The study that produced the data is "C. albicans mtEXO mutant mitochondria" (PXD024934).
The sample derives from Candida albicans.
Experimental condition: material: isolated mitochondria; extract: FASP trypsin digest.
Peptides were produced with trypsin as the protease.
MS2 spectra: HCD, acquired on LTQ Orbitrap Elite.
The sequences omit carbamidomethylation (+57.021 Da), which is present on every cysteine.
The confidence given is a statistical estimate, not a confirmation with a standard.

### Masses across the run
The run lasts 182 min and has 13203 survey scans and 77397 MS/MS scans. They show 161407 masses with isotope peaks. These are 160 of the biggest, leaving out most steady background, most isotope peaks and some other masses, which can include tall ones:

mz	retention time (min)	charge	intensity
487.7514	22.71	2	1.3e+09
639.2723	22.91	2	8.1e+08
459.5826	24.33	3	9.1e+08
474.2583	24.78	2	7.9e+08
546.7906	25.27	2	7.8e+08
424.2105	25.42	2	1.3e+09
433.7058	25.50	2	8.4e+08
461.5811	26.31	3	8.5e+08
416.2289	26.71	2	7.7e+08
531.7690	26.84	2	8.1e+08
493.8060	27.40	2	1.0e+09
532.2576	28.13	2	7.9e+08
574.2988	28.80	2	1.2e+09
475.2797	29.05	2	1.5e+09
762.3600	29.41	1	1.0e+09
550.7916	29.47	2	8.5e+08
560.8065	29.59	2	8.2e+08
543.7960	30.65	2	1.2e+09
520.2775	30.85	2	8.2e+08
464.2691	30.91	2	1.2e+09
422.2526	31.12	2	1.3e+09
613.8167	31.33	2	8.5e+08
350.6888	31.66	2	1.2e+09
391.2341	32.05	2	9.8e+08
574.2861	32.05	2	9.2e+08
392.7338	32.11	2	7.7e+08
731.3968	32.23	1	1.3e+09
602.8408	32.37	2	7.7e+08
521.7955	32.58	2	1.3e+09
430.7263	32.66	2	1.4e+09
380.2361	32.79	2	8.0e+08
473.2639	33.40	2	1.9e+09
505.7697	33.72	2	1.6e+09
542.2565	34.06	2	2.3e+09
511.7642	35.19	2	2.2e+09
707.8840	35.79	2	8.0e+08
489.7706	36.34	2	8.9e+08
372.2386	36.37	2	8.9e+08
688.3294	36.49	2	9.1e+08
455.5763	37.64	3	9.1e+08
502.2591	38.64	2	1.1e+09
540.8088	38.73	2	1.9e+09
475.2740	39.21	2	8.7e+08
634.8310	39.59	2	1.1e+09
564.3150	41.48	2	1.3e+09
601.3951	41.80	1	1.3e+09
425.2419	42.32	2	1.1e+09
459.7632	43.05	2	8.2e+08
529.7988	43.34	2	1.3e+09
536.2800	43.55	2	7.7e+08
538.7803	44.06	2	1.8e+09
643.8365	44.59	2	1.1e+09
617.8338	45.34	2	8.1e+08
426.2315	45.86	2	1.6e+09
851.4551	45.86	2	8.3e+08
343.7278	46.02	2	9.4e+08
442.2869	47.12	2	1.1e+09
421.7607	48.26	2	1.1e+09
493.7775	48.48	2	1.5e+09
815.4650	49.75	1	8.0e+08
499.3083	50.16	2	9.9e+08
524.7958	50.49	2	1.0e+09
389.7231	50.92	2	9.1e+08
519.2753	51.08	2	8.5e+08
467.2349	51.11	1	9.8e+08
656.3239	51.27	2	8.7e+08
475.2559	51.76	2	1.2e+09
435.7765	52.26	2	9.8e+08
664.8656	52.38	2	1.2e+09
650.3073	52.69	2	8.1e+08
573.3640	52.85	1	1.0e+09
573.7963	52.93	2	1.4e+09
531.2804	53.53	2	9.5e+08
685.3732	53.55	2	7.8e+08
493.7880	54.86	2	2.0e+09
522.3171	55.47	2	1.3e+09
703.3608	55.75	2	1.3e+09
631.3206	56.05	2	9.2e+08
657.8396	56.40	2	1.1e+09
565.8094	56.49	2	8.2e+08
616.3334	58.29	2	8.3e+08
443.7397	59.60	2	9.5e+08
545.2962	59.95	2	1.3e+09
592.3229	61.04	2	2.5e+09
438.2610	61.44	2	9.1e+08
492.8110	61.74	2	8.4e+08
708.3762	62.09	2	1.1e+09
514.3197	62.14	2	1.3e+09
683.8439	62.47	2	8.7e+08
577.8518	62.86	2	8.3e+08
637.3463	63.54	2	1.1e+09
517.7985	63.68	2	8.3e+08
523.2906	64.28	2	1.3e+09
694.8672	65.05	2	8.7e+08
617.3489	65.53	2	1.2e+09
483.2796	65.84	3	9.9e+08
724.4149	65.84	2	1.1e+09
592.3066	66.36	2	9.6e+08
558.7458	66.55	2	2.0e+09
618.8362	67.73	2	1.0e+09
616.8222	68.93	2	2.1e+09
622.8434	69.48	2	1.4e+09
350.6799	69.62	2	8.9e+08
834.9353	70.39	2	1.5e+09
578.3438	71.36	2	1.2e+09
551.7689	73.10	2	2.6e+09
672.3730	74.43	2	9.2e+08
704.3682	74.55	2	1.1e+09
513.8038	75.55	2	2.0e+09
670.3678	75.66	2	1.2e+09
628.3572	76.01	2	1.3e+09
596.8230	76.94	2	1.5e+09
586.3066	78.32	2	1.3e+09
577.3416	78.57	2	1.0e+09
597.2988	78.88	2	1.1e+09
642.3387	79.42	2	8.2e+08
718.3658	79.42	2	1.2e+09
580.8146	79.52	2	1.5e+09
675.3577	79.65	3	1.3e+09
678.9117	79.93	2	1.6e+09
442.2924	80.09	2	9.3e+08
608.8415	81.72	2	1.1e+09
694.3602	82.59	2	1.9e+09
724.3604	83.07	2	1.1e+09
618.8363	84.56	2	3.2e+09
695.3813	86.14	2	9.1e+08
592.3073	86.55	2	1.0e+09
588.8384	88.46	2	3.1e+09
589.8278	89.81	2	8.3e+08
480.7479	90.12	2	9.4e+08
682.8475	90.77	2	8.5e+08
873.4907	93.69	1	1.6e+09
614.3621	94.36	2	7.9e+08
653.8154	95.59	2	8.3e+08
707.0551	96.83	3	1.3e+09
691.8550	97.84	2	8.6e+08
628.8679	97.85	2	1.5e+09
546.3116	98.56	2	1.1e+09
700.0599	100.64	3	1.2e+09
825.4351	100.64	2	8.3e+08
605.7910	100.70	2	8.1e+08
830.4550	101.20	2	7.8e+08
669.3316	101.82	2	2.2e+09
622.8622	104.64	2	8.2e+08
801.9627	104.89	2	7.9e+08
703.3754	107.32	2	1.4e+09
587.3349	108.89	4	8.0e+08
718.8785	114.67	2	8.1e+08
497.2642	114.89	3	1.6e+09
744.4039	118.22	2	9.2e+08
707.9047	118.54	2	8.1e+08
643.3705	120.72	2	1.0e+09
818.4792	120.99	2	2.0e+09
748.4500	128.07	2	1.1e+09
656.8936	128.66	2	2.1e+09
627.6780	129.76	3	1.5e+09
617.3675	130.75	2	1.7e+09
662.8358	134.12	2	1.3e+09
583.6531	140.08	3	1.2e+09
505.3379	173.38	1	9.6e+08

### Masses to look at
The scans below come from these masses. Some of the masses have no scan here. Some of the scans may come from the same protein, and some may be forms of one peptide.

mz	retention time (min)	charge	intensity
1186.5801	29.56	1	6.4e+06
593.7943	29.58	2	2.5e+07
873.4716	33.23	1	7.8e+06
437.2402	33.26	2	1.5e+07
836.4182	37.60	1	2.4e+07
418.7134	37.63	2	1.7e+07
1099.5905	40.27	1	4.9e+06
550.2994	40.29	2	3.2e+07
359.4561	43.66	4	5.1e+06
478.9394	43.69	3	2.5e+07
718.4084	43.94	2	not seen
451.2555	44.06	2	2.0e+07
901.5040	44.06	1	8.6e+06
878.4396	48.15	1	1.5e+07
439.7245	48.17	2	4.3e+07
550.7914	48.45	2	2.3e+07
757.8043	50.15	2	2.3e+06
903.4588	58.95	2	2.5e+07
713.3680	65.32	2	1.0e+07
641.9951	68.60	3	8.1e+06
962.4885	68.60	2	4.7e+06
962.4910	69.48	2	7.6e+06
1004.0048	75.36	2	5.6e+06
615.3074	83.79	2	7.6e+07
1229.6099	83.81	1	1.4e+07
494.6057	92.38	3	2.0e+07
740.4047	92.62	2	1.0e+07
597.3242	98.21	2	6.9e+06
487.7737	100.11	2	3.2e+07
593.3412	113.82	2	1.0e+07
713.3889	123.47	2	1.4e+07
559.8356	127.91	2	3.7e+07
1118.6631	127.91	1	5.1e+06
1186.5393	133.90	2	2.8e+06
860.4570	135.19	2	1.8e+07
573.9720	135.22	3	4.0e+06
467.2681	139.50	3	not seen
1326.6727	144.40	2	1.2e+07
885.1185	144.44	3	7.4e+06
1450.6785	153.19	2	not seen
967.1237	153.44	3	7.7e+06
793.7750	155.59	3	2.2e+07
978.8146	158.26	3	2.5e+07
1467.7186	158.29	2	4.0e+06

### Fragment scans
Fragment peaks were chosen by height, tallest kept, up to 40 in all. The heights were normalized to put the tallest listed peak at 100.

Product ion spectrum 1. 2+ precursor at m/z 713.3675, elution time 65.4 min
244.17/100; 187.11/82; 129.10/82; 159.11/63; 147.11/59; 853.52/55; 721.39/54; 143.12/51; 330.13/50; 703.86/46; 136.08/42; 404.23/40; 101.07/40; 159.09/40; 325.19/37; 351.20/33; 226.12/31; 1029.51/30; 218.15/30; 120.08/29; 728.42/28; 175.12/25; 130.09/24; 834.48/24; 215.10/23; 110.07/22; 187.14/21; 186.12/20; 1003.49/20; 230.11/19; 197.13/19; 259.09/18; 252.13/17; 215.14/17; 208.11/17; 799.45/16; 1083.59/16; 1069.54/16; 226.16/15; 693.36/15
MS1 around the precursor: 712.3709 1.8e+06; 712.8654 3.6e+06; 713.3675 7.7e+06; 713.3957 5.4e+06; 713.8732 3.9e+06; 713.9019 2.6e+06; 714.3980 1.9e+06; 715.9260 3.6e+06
Likeliest peptide: QPAVDDAPQVWAK as its M+1 isotope
Match probability: 0.90
Other possibilities: none
Peak labels: {"a1": 101.07, "y1-H2O": 129.10, "y1-NH3": 130.09, "y1": 147.11, "immonium W": 159.09, "b2-H2O": 208.11, "y2": 218.15, "b2": 226.12, "PQV internal": 325.19, "VDD internal": 330.13, "y3": 404.23, "p-H2O^2": 703.86, "y6": 728.42, "y7": 799.45, "b10-H2O": 1003.49, "y9": 1029.51}

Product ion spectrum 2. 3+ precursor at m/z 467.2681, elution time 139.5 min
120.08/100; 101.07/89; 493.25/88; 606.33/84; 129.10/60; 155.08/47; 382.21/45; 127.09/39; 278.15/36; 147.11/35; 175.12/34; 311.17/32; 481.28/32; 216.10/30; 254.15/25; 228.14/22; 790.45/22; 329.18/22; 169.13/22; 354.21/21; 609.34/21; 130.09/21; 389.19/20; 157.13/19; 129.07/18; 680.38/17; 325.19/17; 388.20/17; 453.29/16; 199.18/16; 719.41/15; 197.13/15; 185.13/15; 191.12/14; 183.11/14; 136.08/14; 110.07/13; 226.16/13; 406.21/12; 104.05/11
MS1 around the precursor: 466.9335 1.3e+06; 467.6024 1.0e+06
Likeliest peptide: GPVGAVQAILSQMK as its M+1 isotope
Match probability: 0.99
Other possibilities: none
Peak labels: {"immonium Q": 101.07, "immonium M": 104.05, "a2": 127.09, "GA internal": 129.07, "y1-H2O": 129.10, "y1-NH3": 130.09, "y1": 147.11, "b2": 155.08, "AI-CO internal": 157.13, "PV-CO internal": 169.13, "AI internal": 185.13, "PV internal": 197.13, "SQ internal": 216.10, "a3": 226.16, "VQ internal": 228.14, "b3": 254.15, "y2": 278.15, "b4": 311.17, "PVGA internal": 325.19, "LSQ internal": 329.18, "a5": 354.21, "b5": 382.21, "y3-H2O": 388.20, "y3-NH3": 389.19, "y3": 406.21, "b6": 481.28, "y4": 493.25, "y5": 606.33, "b7": 609.34, "b8": 680.38, "y6": 719.41, "y7": 790.45}

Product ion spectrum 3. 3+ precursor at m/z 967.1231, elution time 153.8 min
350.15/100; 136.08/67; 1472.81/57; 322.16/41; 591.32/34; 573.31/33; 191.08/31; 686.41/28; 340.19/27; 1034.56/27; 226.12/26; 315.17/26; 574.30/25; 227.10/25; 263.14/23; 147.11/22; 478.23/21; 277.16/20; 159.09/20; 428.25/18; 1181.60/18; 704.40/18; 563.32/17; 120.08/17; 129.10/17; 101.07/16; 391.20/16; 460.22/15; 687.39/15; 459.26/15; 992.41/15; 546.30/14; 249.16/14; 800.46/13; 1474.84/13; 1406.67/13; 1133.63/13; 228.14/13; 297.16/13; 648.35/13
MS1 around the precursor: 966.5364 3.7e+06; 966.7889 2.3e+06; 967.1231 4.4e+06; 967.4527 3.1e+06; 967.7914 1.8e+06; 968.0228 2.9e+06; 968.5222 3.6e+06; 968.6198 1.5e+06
Likeliest peptide: TAQDFEHYWLNSPQYQELMQEIK as its M+1 isotope
Match probability: 0.55
Other possibilities: TAQDFEHYWLN[Deamidated]SPQYQELMQEIK (0.05); none of these (0.40)
Deamidation and a 13C precursor both add about 1 Da.
Peak labels for the first candidate: {"immonium Q": 101.07, "immonium F": 120.08, "y1-H2O": 129.10, "immonium Y": 136.08, "y1": 147.11, "immonium W": 159.09, "y5": 648.35, "b8": 992.41, "y9": 1181.60, "y11": 1406.67}

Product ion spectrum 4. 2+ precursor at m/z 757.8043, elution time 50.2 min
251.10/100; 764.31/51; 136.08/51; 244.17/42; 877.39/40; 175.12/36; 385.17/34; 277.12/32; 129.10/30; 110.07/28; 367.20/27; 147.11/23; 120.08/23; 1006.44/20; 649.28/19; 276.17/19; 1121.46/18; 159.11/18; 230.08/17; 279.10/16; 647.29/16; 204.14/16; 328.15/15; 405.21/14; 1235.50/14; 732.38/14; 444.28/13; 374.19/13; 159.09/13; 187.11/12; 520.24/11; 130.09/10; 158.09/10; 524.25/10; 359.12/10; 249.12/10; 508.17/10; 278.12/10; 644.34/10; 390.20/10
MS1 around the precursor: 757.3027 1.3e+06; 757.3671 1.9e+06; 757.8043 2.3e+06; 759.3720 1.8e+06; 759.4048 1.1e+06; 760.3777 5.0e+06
Likeliest peptide: DYNDEIDEDETR as its M+1 isotope
Match probability: 0.99
Other possibilities: none
Peak labels: {"immonium Y": 136.08, "y1-NH3": 158.09, "y1": 175.12, "ND internal": 230.08, "a2": 251.10, "y2": 276.17, "YN internal": 278.12, "b2": 279.10, "NDE internal": 359.12, "y3": 405.21, "b4": 508.17, "y4": 520.24, "y5": 649.28, "y6": 764.31, "y7": 877.39, "y8": 1006.44, "y9": 1121.46, "y10": 1235.50}

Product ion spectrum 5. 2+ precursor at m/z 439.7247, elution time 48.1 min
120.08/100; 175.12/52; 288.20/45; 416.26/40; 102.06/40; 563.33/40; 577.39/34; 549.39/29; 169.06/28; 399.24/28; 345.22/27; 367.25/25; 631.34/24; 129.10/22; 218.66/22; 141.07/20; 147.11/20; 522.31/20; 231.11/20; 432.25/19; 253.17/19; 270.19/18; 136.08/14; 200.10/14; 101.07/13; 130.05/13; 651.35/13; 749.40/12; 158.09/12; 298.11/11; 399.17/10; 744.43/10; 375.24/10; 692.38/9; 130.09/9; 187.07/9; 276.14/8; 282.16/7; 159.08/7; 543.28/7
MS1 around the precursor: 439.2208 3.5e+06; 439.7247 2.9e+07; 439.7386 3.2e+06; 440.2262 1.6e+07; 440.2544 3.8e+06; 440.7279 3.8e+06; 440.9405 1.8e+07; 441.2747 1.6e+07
Likeliest peptide: EGEFQLR
Match probability: 0.99
Other possibilities: none
Peak labels: {"immonium Q": 101.07, "a1": 102.06, "immonium F": 120.08, "y1-NH3": 158.09, "a2": 159.08, "b2-H2O": 169.06, "y1": 175.12, "b2": 187.07, "y2-H2O": 270.19, "FQ internal": 276.14, "y2": 288.20, "b3-H2O": 298.11, "y3-NH3": 399.24, "y3": 416.26, "y4": 563.33, "y5": 692.38, "y6": 749.40}

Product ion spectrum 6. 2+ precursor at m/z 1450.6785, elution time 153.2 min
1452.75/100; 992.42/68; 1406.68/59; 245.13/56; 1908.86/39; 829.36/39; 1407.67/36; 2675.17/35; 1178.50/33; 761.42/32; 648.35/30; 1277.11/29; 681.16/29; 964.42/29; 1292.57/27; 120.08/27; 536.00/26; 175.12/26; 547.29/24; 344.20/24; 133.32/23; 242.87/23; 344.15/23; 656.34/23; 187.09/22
Likeliest peptide: TAQDFEHYWLNSPQYQELMQEIK as its M+2 isotope
Match probability: 0.35
Other possibilities: TAQDFEHYWLN[Deamidated]SPQYQELMQEIK as its M+1 isotope (0.30); TAQDFEHYWLNSPQ[Deamidated]YQELMQEIK as its M+1 isotope (0.10); TAQDFEHYWLNSPQYQ[Deamidated]ELMQEIK as its M+1 isotope (0.10)
Deamidation and a 13C precursor both add about 1 Da.
Peak labels for the first candidate: {"immonium F": 120.08, "y5": 648.35, "y6": 761.42, "b7": 829.36, "a8": 964.42, "b8": 992.42, "b9": 1178.50, "y11": 1406.68}

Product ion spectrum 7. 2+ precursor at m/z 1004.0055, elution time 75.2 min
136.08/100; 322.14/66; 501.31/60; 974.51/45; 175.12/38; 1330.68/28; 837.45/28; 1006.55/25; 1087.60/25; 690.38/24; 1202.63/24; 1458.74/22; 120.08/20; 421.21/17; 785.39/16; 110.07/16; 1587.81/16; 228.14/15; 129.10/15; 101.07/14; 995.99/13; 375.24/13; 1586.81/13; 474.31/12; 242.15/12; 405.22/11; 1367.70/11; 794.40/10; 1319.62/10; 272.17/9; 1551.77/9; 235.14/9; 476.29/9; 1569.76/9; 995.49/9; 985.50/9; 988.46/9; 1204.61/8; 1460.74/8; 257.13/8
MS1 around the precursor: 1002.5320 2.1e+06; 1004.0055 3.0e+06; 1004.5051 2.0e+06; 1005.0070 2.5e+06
Likeliest peptide: TGYVQQQDIHFSEVTVR
Match probability: 0.99
Other possibilities: none
Peak labels: {"immonium Q": 101.07, "immonium H": 110.07, "immonium F": 120.08, "immonium Y": 136.08, "y1": 175.12, "VQ internal": 228.14, "QQ internal": 257.13, "b3": 322.14, "y3": 375.24, "b4": 421.21, "y4": 474.31, "y6": 690.38, "y13-NH3^2": 785.39, "y7": 837.45, "y8": 974.51, "p-NH3^2": 995.49, "p-NH3^2+i": 995.99, "y9": 1087.60, "y10": 1202.63, "y11": 1330.68, "y12": 1458.74, "y13": 1586.81, "y13+i": 1587.81}

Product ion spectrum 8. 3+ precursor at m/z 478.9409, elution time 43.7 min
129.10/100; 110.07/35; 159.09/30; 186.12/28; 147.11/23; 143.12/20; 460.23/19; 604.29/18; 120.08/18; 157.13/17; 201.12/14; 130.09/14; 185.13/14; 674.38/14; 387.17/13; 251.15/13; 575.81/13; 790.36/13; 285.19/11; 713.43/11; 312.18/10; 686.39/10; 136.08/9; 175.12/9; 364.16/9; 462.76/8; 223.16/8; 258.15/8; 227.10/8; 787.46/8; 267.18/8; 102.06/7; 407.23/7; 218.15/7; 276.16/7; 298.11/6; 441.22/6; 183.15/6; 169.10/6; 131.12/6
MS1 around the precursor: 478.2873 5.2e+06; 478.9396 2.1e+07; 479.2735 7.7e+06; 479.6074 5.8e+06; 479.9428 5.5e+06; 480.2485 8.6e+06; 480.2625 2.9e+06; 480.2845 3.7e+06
Likeliest peptide: GKVPEHITLPSEK
Match probability: 0.99
Other possibilities: none
Peak labels: {"immonium E": 102.06, "immonium H": 110.07, "y1-H2O": 129.10, "y1-NH3": 130.09, "y1": 147.11, "b2-NH3": 169.10, "b2": 186.12, "y2-H2O": 258.15, "b3-H2O": 267.18, "y2": 276.16, "b3": 285.19, "PEH internal": 364.16, "y8^2": 462.76, "y10^2": 575.81, "y6": 674.38, "y7": 787.46}

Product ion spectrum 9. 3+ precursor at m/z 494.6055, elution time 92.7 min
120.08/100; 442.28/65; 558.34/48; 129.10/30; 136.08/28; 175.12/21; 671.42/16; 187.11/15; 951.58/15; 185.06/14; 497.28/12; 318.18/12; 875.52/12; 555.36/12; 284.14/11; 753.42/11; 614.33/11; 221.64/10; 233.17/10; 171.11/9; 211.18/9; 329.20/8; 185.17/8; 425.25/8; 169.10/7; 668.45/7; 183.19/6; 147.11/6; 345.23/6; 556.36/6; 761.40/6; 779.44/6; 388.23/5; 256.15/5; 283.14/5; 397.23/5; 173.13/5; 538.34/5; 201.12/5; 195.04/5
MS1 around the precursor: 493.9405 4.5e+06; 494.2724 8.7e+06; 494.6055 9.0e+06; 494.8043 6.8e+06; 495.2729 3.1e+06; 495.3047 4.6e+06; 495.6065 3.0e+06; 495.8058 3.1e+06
Likeliest peptide: KGGIVTYFGDIGPR as its M+2 isotope
Match probability: 0.85
Other possibilities: none of these (0.15)
Peak labels: {"immonium F": 120.08, "immonium Y": 136.08, "b2-NH3": 169.10, "GI internal": 171.11, "VT-CO internal": 173.13, "y1": 175.12, "VT internal": 201.12, "y4^2": 221.64, "y3": 329.20, "y4-NH3": 425.25, "y4": 442.28, "b6-H2O": 538.34, "y6": 614.33, "y7": 761.40}

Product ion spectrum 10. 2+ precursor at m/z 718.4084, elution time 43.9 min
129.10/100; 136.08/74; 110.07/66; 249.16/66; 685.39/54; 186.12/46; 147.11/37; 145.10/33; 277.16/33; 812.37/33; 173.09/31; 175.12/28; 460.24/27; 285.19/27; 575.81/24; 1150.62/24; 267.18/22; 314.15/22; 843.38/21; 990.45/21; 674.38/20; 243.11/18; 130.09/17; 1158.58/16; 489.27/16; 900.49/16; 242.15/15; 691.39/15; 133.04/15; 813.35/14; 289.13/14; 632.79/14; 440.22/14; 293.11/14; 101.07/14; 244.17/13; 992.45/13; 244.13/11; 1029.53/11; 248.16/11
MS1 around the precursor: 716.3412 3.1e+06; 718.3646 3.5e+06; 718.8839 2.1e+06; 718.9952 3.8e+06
Likeliest peptide: GKVPEHITLPSEK as its M+1 isotope
Match probability: 0.75
Other possibilities: none of these (0.25)
Peak labels: {"immonium H": 110.07, "y1-H2O": 129.10, "y1-NH3": 130.09, "y1": 147.11, "b2": 186.12, "b3-H2O": 267.18, "b3": 285.19, "y4": 460.24, "y10^2": 575.81, "y6": 674.38, "PEHITL internal": 691.39, "y10": 1150.62}

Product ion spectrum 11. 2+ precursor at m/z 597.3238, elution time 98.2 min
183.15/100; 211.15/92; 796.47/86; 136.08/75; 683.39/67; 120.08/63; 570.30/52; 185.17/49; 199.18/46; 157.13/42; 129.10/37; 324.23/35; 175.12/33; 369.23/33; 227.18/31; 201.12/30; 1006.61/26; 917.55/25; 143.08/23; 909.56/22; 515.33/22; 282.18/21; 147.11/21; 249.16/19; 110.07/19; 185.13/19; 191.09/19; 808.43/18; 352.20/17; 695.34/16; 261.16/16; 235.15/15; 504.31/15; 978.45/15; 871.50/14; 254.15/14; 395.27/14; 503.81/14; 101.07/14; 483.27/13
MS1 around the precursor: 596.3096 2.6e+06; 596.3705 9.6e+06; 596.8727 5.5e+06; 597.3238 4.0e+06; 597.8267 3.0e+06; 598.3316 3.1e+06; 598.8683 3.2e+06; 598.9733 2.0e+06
Likeliest peptide: unidentified
Part of the spectrum fits: ALPLLLSNPPR, 2+, precursor 595.87. Ions: y1 175.12, b2 185.13, b3 282.18, y3 369.23, b4 395.27, y5 570.30, y6 683.39, y7 796.47, y9 1006.61

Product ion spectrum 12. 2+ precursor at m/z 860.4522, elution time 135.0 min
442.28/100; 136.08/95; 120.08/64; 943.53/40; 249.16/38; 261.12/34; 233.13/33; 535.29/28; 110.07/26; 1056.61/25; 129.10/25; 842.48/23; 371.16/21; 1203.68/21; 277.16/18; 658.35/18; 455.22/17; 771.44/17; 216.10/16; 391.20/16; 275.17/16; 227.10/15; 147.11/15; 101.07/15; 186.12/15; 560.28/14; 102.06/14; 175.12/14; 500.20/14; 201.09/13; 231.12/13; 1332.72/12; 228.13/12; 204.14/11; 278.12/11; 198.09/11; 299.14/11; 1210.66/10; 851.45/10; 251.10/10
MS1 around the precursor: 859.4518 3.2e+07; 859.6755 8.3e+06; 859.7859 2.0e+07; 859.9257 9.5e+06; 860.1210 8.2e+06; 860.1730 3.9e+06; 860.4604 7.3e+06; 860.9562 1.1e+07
Likeliest peptide: QSTAEFLTAITDPIGR
Match probability: 0.99
Other possibilities: none
Peak labels: {"a1": 101.07, "immonium E": 102.06, "immonium F": 120.08, "y1": 175.12, "b2-H2O": 198.09, "AE internal": 201.09, "b2": 216.10, "b3-H2O": 299.14, "b4-NH3": 371.16, "y4": 442.28, "b5-NH3": 500.20, "y6": 658.35, "y7": 771.44, "y8": 842.48, "p-H2O^2": 851.45, "y9": 943.53, "y10": 1056.61, "y11": 1203.68, "y12": 1332.72}

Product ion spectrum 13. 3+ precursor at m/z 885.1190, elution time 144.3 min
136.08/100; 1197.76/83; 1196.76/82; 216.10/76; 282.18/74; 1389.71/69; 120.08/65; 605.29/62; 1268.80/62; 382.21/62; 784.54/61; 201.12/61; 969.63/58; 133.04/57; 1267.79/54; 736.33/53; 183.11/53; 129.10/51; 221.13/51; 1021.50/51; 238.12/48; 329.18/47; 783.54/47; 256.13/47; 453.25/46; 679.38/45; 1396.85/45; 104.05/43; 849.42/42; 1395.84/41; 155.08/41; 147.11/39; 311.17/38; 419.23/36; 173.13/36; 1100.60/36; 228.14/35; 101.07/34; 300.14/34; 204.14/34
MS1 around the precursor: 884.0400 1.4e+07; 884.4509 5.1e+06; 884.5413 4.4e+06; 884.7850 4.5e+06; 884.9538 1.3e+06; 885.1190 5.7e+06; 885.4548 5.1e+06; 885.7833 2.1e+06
Likeliest peptide: QLLQNVSGYCVPGTLTALMGESGAGK as its M+2 isotope
Match probability: 0.90
Other possibilities: none
Peak labels: {"a1": 101.07, "immonium M": 104.05, "y1-H2O": 129.10, "immonium C(cam)": 133.04, "immonium Y": 136.08, "y1": 147.11, "y2": 204.14, "SGA internal": 216.10, "PGT-H2O internal": 238.12, "PGT internal": 256.13, "y5": 419.23, "y7": 605.29, "b6-NH3": 679.38, "y8": 736.33, "y9": 849.42, "y11": 1021.50, "y15": 1389.71}

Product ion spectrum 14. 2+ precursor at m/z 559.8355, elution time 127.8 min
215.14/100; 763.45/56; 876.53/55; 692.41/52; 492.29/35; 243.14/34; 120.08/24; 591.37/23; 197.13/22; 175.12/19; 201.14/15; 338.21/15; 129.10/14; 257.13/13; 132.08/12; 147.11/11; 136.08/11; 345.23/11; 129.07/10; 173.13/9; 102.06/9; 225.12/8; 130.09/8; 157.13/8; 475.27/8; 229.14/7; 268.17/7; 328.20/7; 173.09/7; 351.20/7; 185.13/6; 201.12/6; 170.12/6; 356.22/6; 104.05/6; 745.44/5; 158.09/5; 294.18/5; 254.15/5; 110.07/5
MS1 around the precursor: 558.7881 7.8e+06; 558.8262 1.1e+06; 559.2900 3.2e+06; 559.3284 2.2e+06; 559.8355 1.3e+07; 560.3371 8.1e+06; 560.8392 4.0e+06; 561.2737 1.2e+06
Likeliest peptide: EILATVFGLR
Match probability: 0.99
Other possibilities: none
Peak labels: {"a1": 102.06, "immonium F": 120.08, "LA-CO internal": 157.13, "y1-NH3": 158.09, "AT internal": 173.09, "TV-CO internal": 173.13, "y1": 175.12, "LA internal": 185.13, "TV internal": 201.12, "a2": 215.14, "b2-H2O": 225.12, "b2": 243.14, "y3-NH3": 328.20, "b3-H2O": 338.21, "y3": 345.23, "b3": 356.22, "y4-NH3": 475.27, "y4": 492.29, "y5": 591.37, "y6": 692.41, "y7-H2O": 745.44, "y7": 763.45, "y8": 876.53}

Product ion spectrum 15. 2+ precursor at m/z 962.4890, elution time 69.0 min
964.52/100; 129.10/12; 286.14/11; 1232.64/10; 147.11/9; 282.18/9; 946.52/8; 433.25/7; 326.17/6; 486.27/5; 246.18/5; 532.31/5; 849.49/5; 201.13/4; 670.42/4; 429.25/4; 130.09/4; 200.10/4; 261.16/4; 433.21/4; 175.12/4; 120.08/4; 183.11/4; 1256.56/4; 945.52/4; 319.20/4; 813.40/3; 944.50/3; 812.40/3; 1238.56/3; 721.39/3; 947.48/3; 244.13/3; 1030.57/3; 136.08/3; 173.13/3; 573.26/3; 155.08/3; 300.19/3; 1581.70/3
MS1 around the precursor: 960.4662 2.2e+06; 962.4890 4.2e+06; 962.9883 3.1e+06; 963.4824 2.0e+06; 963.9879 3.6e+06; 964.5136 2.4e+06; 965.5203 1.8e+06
Likeliest peptide: VTVLYDGHQVYYGPANK
Match probability: 0.90
Other possibilities: none
Peak labels: {"y1-H2O": 129.10, "y1-NH3": 130.09, "immonium Y": 136.08, "y1": 147.11, "a2": 173.13, "b2-H2O": 183.11, "b2": 201.13, "y2-NH3": 244.13, "y2": 261.16, "b3-H2O": 282.18, "b3": 300.19, "y4": 429.25, "y5": 486.27, "y7": 812.40}

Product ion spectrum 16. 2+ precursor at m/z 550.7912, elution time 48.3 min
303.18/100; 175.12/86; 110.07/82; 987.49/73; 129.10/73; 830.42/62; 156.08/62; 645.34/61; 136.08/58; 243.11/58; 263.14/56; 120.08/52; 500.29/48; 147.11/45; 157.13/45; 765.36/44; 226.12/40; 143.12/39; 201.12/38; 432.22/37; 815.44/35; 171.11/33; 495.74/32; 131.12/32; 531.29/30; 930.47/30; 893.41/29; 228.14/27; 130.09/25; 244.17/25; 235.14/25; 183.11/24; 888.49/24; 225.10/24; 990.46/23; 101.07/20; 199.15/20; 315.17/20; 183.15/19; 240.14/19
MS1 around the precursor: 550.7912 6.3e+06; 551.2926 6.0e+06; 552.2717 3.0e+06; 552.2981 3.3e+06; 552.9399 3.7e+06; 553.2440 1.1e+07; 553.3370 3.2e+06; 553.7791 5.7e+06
Likeliest peptide: LGN[Deamidated]GLNVEQR
Match probability: 0.99
Other possibilities: none
Peak labels: {"immonium Q": 101.07, "a2": 143.12, "b2": 171.11, "y1": 175.12, "y2": 303.18, "y3": 432.22, "y4": 531.29, "y5": 645.34, "y7": 815.44, "y8": 930.47, "y9": 987.49}

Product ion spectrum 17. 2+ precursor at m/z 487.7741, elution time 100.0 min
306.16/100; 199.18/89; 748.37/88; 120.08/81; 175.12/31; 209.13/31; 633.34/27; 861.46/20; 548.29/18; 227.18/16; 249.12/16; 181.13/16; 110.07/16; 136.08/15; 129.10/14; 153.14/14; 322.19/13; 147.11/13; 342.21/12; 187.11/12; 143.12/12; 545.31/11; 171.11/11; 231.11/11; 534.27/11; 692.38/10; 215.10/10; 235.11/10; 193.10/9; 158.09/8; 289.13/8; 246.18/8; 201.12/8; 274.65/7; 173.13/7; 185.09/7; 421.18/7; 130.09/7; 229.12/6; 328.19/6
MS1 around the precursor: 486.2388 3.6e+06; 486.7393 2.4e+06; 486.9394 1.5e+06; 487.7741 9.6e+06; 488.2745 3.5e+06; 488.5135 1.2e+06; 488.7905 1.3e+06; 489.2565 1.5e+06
Likeliest peptide: IIDVLDMR
Match probability: 0.99
Other possibilities: none
Peak labels: {"y1-NH3": 158.09, "y1": 175.12, "DV-CO internal": 187.11, "a2": 199.18, "ID-CO internal": 201.12, "DV internal": 215.10, "b2": 227.18, "ID internal": 229.12, "y2-NH3": 289.13, "y2": 306.16, "IDV internal": 328.19, "b3": 342.21, "y3": 421.18, "y4": 534.27, "y5": 633.34, "y6": 748.37, "y7": 861.46}

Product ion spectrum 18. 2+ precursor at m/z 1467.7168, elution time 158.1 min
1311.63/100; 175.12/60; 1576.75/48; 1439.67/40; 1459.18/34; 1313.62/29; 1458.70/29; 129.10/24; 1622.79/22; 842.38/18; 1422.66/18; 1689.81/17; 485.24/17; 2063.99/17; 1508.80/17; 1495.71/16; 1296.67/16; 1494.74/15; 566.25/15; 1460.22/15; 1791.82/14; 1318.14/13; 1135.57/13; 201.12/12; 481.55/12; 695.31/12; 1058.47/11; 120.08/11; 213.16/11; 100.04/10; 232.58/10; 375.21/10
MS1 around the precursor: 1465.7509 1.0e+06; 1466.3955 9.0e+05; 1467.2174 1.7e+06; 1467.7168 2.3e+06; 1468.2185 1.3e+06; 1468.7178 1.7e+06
Likeliest peptide: DLANAGQSILCTIHQPSATLFEEFDR as its M+1 isotope
Match probability: 0.90
Other possibilities: none
Peak labels: {"immonium F": 120.08, "y1": 175.12, "a2": 201.12, "b5": 485.24, "y4": 566.25, "y5": 695.31, "y6": 842.38, "y11": 1311.63, "b24-H2O^2": 1313.62, "y12-NH3": 1422.66, "y12": 1439.67, "p-NH3^2": 1458.70, "b14": 1494.74, "y13": 1576.75, "b15": 1622.79, "y14": 1689.81, "y17": 2063.99}

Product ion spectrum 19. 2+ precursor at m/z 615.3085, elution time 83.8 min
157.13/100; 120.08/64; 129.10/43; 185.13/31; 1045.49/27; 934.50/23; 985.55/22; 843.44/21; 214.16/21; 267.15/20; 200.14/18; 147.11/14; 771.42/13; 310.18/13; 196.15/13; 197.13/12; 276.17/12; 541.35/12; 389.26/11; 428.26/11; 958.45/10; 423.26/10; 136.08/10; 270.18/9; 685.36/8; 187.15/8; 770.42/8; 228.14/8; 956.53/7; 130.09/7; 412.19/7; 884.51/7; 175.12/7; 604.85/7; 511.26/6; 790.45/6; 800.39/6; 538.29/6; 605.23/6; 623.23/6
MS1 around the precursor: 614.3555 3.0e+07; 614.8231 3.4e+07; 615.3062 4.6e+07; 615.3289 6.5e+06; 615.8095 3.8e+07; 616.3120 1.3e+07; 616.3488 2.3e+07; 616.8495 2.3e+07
Likeliest peptide: ALSGTDFDLYK
Match probability: 0.99
Other possibilities: none
Peak labels: {"immonium F": 120.08, "y1-H2O": 129.10, "y1-NH3": 130.09, "immonium Y": 136.08, "y1": 147.11, "a2": 157.13, "b2": 185.13, "y2": 310.18, "y3": 423.26, "y4": 538.29, "y5": 685.36, "y6": 800.39, "y8": 958.45, "y9": 1045.49}

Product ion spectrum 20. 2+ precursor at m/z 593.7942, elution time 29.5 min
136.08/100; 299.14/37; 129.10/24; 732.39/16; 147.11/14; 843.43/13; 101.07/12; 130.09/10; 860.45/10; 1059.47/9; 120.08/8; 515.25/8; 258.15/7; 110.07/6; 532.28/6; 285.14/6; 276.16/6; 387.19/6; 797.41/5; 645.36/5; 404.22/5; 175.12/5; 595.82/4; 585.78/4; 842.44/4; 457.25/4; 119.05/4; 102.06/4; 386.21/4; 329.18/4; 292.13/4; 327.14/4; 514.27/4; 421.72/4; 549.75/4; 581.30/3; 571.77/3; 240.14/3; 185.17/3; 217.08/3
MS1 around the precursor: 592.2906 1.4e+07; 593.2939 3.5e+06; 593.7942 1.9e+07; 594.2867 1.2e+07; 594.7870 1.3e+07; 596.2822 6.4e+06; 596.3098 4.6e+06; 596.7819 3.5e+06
Likeliest peptide: YYQSIQQEK
Match probability: 0.99
Other possibilities: none
Peak labels: {"immonium Q": 101.07, "immonium E": 102.06, "y1-H2O": 129.10, "y1-NH3": 130.09, "immonium Y": 136.08, "y1": 147.11, "y2-H2O": 258.15, "y2": 276.16, "YQ internal": 292.13, "a2": 299.14, "b2": 327.14, "QSI internal": 329.18, "y3-H2O": 386.21, "y3-NH3": 387.19, "y3": 404.22, "y7-H2O^2": 421.72, "QSIQ internal": 457.25, "y4-H2O": 514.27, "y4-NH3": 515.25, "y4": 532.28, "y5": 645.36, "y6": 732.39, "y7-H2O": 842.44, "y7-NH3": 843.43, "y7": 860.45}

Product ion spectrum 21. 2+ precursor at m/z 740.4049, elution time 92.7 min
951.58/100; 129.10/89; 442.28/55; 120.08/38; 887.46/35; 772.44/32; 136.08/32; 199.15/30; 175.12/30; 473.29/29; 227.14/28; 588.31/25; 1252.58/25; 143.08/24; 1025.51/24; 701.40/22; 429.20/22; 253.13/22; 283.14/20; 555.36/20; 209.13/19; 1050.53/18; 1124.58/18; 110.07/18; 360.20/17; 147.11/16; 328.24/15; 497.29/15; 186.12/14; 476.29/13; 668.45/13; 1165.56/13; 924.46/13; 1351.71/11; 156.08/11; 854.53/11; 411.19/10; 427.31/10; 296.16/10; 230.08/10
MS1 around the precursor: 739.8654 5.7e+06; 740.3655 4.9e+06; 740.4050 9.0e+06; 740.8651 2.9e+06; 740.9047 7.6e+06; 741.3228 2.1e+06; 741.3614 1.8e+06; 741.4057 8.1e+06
Likeliest peptide: KGGIVTYFGDIGPR
Match probability: 0.99
Other possibilities: none
Peak labels: {"immonium F": 120.08, "immonium Y": 136.08, "y1": 175.12, "b2": 186.12, "y4": 442.28, "b7-H2O": 701.40, "y8": 924.46, "y9": 1025.51, "y10": 1124.58, "y13": 1351.71}

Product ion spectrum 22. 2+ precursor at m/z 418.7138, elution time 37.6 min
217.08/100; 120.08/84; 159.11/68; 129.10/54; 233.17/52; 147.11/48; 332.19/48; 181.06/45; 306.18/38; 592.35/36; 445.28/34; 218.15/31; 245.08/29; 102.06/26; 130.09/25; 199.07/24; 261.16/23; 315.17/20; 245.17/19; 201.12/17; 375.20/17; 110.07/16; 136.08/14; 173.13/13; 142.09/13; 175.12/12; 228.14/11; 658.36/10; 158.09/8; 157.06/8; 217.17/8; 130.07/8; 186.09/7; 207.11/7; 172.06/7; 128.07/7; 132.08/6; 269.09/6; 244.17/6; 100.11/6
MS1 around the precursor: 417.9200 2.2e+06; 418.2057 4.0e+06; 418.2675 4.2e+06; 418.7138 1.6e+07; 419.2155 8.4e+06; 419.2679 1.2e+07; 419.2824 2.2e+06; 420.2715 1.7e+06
Likeliest peptide: DEFINAK
Match probability: 0.99
Other possibilities: none
Peak labels: {"immonium E": 102.06, "immonium F": 120.08, "y1-H2O": 129.10, "y1-NH3": 130.09, "y1": 147.11, "NA-CO internal": 158.09, "NA internal": 186.09, "y2-NH3": 201.12, "a2": 217.08, "y2": 218.15, "IN internal": 228.14, "FI-CO internal": 233.17, "b2": 245.08, "FI internal": 261.16, "y3-NH3": 315.17, "y3": 332.19, "FIN internal": 375.20, "y4": 445.28, "y5": 592.35}

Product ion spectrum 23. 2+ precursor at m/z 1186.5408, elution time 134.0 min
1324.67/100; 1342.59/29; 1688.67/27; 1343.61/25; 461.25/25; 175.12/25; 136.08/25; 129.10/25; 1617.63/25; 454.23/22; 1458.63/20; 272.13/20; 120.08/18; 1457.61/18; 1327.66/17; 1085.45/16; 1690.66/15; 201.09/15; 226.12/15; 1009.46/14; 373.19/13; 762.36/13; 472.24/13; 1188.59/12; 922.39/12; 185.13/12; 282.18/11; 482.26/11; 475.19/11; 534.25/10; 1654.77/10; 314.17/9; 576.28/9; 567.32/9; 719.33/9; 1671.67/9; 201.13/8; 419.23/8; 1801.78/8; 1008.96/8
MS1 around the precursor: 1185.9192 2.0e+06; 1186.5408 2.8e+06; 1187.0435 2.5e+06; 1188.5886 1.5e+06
Likeliest peptide: VSIAEALACN[Deamidated]GSIYCWDNATR
Match probability: 0.99
Other possibilities: none
Peak labels: {"immonium Y": 136.08, "y1": 175.12, "AEA internal": 272.13, "b3-H2O": 282.18, "IAE internal": 314.17, "y4": 461.25, "b5-H2O": 482.26, "y5": 576.28, "y6": 762.36, "y7": 922.39, "y8": 1085.45, "y11": 1342.59, "y12": 1457.61, "y13": 1617.63, "y14-NH3": 1671.67, "y14": 1688.67, "y15": 1801.78}

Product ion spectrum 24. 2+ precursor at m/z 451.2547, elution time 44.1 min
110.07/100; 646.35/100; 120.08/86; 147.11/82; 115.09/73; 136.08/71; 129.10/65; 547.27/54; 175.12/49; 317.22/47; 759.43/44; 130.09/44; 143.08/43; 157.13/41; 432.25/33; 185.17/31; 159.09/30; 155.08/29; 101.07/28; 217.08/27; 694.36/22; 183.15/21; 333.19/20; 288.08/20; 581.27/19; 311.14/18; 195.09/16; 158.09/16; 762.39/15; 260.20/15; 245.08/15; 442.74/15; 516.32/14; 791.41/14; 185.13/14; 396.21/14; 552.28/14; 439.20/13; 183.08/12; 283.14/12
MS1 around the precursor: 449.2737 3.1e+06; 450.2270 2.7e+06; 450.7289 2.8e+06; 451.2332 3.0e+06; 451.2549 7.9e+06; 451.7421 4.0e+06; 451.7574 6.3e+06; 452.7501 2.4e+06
Likeliest peptide: AAIVDDGLK
Match probability: 0.99
Other possibilities: none
Peak labels: {"a2": 115.09, "y1-H2O": 129.10, "y1-NH3": 130.09, "b2": 143.08, "y1": 147.11, "y2": 260.20, "DDG internal": 288.08, "y3": 317.22, "y4": 432.25, "p-NH3^2": 442.74, "y5": 547.27, "y6": 646.35, "y7": 759.43}

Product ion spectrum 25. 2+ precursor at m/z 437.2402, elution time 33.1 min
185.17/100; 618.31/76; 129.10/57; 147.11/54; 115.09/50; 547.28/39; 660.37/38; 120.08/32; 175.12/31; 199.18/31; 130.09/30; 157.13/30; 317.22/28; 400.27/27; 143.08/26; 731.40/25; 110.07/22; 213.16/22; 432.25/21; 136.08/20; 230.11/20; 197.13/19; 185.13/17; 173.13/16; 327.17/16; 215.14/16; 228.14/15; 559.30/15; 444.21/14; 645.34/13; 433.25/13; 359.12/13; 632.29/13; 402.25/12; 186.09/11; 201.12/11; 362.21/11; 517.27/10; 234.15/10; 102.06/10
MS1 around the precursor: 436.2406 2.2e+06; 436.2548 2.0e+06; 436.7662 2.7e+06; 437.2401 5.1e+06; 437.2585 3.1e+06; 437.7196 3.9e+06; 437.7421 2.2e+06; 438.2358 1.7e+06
Likeliest peptide: AAIADDGLK
Match probability: 0.99
Other possibilities: none
Peak labels: {"a2": 115.09, "y1-H2O": 129.10, "y1-NH3": 130.09, "b2": 143.08, "y1": 147.11, "y3": 317.22, "ADDG internal": 359.12, "y4": 432.25, "y5": 547.28, "y6": 618.31, "y7": 731.40}

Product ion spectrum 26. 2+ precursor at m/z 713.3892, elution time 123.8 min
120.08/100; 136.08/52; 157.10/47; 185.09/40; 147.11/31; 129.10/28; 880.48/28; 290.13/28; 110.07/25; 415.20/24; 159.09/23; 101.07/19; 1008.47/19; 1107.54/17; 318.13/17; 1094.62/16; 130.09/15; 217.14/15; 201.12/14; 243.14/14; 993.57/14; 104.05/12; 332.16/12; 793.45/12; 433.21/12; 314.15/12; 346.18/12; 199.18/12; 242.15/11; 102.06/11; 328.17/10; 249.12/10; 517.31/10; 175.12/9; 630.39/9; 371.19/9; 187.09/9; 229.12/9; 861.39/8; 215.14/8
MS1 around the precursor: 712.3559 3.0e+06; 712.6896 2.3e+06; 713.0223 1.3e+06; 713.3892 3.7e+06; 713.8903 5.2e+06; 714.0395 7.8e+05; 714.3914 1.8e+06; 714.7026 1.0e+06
Likeliest peptide: SPFTISYLEQLK
Match probability: 0.99
Other possibilities: none
Peak labels: {"immonium Q": 101.07, "immonium E": 102.06, "immonium F": 120.08, "y1-H2O": 129.10, "y1-NH3": 130.09, "immonium Y": 136.08, "y1": 147.11, "a2": 157.10, "b2": 185.09, "IS internal": 201.12, "TI internal": 215.14, "QL internal": 242.15, "LE internal": 243.14, "FT internal": 249.12, "b3-H2O": 314.15, "PFT-H2O internal": 328.17, "b3": 332.16, "PFT internal": 346.18, "LEQ internal": 371.19, "b4-H2O": 415.20, "b4": 433.21, "y4": 517.31, "y5": 630.39, "y6": 793.45, "y7": 880.48, "y8": 993.57, "y9": 1094.62}

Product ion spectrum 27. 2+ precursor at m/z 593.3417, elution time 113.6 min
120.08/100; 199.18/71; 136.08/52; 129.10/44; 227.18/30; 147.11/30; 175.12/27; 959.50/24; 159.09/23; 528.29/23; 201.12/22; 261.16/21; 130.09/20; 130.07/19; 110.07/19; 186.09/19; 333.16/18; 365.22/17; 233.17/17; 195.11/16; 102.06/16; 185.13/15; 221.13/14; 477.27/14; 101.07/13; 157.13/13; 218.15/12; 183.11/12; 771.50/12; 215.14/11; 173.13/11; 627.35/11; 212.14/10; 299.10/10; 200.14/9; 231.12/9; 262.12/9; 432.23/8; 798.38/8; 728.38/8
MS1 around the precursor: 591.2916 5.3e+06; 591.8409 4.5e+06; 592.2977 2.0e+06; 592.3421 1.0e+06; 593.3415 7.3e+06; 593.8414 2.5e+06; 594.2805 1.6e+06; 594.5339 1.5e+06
Likeliest peptide: ILANFVYFAK
Match probability: 0.99
Other possibilities: none
Peak labels: {"immonium F": 120.08, "y1-H2O": 129.10, "y1-NH3": 130.09, "immonium Y": 136.08, "y1": 147.11, "LA-CO internal": 157.13, "LA internal": 185.13, "AN internal": 186.09, "a2": 199.18, "y2-H2O": 200.14, "y2-NH3": 201.12, "y2": 218.15, "b2": 227.18, "NF internal": 262.12, "ANF internal": 333.16, "y3": 365.22, "ANFV internal": 432.23, "y4": 528.29, "y5": 627.35, "y8": 959.50}

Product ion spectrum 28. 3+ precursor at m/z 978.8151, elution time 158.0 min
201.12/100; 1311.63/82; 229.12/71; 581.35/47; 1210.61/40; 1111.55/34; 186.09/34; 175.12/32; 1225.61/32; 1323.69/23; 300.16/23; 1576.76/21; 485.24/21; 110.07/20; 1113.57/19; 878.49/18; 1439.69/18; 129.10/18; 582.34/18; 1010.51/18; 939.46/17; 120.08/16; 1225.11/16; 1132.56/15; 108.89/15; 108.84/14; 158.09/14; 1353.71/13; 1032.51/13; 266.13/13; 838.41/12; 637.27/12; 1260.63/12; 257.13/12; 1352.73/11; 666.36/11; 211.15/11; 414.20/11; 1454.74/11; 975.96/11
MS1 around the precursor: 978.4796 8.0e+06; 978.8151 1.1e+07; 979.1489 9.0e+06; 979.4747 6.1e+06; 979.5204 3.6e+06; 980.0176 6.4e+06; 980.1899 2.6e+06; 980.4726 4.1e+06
Likeliest peptide: DLANAGQSILCTIHQPSATLFEEFDR as its M+1 isotope
Match probability: 0.90
Other possibilities: none
Peak labels: {"immonium H": 110.07, "immonium F": 120.08, "y1-NH3": 158.09, "y1": 175.12, "AN internal": 186.09, "a2": 201.12, "b2": 229.12, "ANA internal": 257.13, "HQ internal": 266.13, "b3": 300.16, "b4": 414.20, "b5": 485.24, "b18^2": 939.46, "y16^2": 975.96, "y17^2": 1032.51, "b21-NH3^2": 1111.55, "y19^2": 1132.56, "y21^2": 1225.11, "y21^2+i": 1225.61, "y22^2": 1260.63, "y11": 1311.63, "y12": 1439.69, "y13": 1576.76}

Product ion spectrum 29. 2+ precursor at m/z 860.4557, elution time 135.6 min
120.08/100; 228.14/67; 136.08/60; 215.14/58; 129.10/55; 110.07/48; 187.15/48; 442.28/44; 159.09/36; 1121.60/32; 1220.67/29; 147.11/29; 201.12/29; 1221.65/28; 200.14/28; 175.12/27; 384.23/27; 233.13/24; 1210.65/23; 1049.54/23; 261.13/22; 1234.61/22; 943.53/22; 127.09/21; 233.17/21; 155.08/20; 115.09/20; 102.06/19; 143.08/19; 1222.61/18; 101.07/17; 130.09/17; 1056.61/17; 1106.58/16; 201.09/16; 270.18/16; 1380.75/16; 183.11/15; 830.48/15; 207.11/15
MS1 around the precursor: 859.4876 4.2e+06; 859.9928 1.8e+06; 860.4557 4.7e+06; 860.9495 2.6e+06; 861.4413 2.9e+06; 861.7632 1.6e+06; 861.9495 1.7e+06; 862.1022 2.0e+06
Same precursor as scan 12. Recurring here: scan 12's y1, y4, y9 and y10.
Likeliest peptide: QSTAEFLTAITDPIGR
Match probability: 0.90
Other possibilities: none
Peak labels: {"a1": 101.07, "immonium E": 102.06, "immonium F": 120.08, "y1": 175.12, "y4": 442.28, "y9": 943.53, "y10": 1056.61}

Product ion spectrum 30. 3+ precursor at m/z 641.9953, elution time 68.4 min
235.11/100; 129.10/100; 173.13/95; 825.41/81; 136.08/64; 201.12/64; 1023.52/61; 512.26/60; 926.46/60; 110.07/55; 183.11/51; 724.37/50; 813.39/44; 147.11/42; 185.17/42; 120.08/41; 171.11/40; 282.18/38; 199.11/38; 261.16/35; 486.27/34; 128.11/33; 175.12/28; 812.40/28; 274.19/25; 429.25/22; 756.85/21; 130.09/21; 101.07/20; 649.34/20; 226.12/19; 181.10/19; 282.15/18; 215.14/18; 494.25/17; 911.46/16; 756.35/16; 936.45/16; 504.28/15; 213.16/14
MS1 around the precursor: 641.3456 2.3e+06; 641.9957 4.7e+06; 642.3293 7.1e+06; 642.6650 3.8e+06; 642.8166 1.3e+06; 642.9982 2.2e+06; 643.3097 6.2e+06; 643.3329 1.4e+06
Same neutral mass as scan 15, in a different charge state. Recurring here: scan 15's b2, y1, y2, y4, y5 and y7.
Likeliest peptide: VTVLYDGHQVYYGPANK
Match probability: 0.99
Other possibilities: none
Peak labels: {"immonium Q": 101.07, "immonium H": 110.07, "y1-H2O": 129.10, "y1-NH3": 130.09, "immonium Y": 136.08, "y1": 147.11, "a2": 173.13, "b2-H2O": 183.11, "b2": 201.12, "GPA internal": 226.12, "y2": 261.16, "b3-H2O": 282.18, "y4": 429.25, "y5": 486.27, "y6": 649.34, "y13^2": 756.35, "y13^2+i": 756.85, "y7": 812.40, "y8": 911.46}

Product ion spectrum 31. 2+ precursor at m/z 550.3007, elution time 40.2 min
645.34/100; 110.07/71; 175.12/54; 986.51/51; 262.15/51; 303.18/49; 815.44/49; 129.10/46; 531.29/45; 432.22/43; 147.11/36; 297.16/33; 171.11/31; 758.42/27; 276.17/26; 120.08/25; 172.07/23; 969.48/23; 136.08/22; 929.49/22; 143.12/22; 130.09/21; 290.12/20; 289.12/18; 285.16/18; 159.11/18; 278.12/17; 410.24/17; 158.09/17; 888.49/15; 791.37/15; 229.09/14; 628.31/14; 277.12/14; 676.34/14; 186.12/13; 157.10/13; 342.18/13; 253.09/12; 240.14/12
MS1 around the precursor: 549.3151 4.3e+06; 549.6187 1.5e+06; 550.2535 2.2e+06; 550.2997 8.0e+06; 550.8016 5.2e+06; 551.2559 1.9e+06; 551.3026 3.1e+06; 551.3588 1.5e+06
Compared with scan 16, the neutral mass is about 0.98 Da lighter. The peaks in common include scan 16's b2, y1, y2, y3, y4, y5 and y7. Moved by the same mass: that scan's y8 to 929.49, y9 to 986.51.
Likeliest peptide: LGNGLNVEQR
Match probability: 0.99
Other possibilities: none
Peak labels: {"a2": 143.12, "y1-NH3": 158.09, "b2": 171.11, "GN internal": 172.07, "y1": 175.12, "GNG internal": 229.09, "b3": 285.16, "y2": 303.18, "b4": 342.18, "y3": 432.22, "y4": 531.29, "y5-NH3": 628.31, "y5": 645.34, "y6": 758.42, "y7": 815.44, "y8": 929.49, "y9-NH3": 969.48, "y9": 986.51}

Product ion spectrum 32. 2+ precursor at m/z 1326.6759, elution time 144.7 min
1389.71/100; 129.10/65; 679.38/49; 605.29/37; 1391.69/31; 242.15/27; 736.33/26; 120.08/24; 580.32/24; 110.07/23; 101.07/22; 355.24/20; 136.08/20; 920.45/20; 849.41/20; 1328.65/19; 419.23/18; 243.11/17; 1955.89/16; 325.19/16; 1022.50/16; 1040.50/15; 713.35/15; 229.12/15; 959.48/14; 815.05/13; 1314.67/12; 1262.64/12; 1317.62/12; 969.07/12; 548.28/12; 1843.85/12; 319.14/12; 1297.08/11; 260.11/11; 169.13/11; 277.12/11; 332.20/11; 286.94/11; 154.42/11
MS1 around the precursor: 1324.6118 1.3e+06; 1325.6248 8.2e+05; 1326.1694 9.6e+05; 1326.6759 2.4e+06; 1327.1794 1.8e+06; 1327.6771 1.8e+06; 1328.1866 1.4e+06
Likeliest peptide: QLLQNVSGYCVPGTLTALMGESGAGK as its M+1 isotope
Match probability: 0.90
Other possibilities: none
Peak labels: {"a1": 101.07, "y1-H2O": 129.10, "immonium Y": 136.08, "b2": 242.15, "QN internal": 243.11, "CV internal": 260.11, "y4": 332.20, "b3": 355.24, "y5": 419.23, "y6": 548.28, "b5-NH3": 580.32, "y7": 605.29, "b6-NH3": 679.38, "y8": 736.33, "y9": 849.41, "y10": 920.45, "b11": 1262.64, "y15": 1389.71, "y20": 1955.89}

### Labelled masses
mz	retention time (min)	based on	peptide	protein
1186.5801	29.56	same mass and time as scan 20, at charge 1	YYQSIQQEK	SNQ2
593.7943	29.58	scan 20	YYQSIQQEK	SNQ2
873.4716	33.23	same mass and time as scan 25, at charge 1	AAIADDGLK	a variant or close relative of SNQ2
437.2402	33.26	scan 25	AAIADDGLK	a variant or close relative of SNQ2
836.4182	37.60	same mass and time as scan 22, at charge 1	DEFINAK	SNQ2
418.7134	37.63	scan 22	DEFINAK	SNQ2
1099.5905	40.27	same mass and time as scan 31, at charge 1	LGNGLNVEQR	SNQ2
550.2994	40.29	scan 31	LGNGLNVEQR	SNQ2
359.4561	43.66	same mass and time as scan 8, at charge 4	GKVPEHITLPSEK	SNQ2
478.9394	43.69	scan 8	GKVPEHITLPSEK	SNQ2
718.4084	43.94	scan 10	GKVPEHITLPSEK as its M+1 isotope (uncertain)	SNQ2, if the peptide is right
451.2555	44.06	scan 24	AAIVDDGLK	SNQ2
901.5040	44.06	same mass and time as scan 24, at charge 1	AAIVDDGLK	SNQ2
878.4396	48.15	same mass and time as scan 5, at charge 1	EGEFQLR	SNQ2
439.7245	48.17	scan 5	EGEFQLR	SNQ2
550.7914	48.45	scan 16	LGN[Deamidated]GLNVEQR	SNQ2
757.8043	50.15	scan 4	DYNDEIDEDETR as its M+1 isotope	SNQ2
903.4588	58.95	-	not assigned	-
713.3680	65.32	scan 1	QPAVDDAPQVWAK as its M+1 isotope	-
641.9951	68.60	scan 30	VTVLYDGHQVYYGPANK	SNQ2
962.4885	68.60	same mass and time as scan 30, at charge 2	VTVLYDGHQVYYGPANK	SNQ2
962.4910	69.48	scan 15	VTVLYDGHQVYYGPANK	SNQ2
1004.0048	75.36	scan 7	TGYVQQQDIHFSEVTVR	SNQ2
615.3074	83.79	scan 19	ALSGTDFDLYK	SNQ2
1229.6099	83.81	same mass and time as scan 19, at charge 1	ALSGTDFDLYK	SNQ2
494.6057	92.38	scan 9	KGGIVTYFGDIGPR as its M+2 isotope	SNQ2
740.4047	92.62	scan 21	KGGIVTYFGDIGPR	SNQ2
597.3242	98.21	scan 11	not assigned	-
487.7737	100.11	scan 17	IIDVLDMR	SNQ2
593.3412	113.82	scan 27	ILANFVYFAK	SNQ2
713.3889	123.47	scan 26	SPFTISYLEQLK	SNQ2
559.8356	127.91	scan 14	EILATVFGLR	SNQ2
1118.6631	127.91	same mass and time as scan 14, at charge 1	EILATVFGLR	SNQ2
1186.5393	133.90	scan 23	VSIAEALACN[Deamidated]GSIYCWDNATR	SNQ2
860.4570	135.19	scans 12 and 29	QSTAEFLTAITDPIGR	SNQ2
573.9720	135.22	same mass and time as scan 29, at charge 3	QSTAEFLTAITDPIGR	SNQ2
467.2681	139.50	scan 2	GPVGAVQAILSQMK as its M+1 isotope	SNQ2
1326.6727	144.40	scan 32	QLLQNVSGYCVPGTLTALMGESGAGK as its M+1 isotope	SNQ2
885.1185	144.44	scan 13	QLLQNVSGYCVPGTLTALMGESGAGK as its M+2 isotope	SNQ2
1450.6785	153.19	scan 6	TAQDFEHYWLNSPQYQELMQEIK as its M+2 isotope (uncertain)	SNQ2
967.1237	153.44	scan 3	TAQDFEHYWLNSPQYQELMQEIK as its M+1 isotope (uncertain)	SNQ2, if the peptide is right
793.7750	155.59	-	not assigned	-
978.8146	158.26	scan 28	DLANAGQSILCTIHQPSATLFEEFDR as its M+1 isotope	SNQ2
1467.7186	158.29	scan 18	DLANAGQSILCTIHQPSATLFEEFDR as its M+1 isotope	SNQ2

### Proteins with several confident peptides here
- Scans 2, 4, 5, 6, 7, 8, 9, 12, 13, 14, 15, 16, 17, 18, 19, 20, 21, 22, 23, 24, 25, 26, 27, 28, 29, 30, 31 and 32: 22 peptides of ATP-binding cassette transporter (SNQ2, A0A1D8PQ95) or of its close relatives. Scans 3 and 10 may belong here too.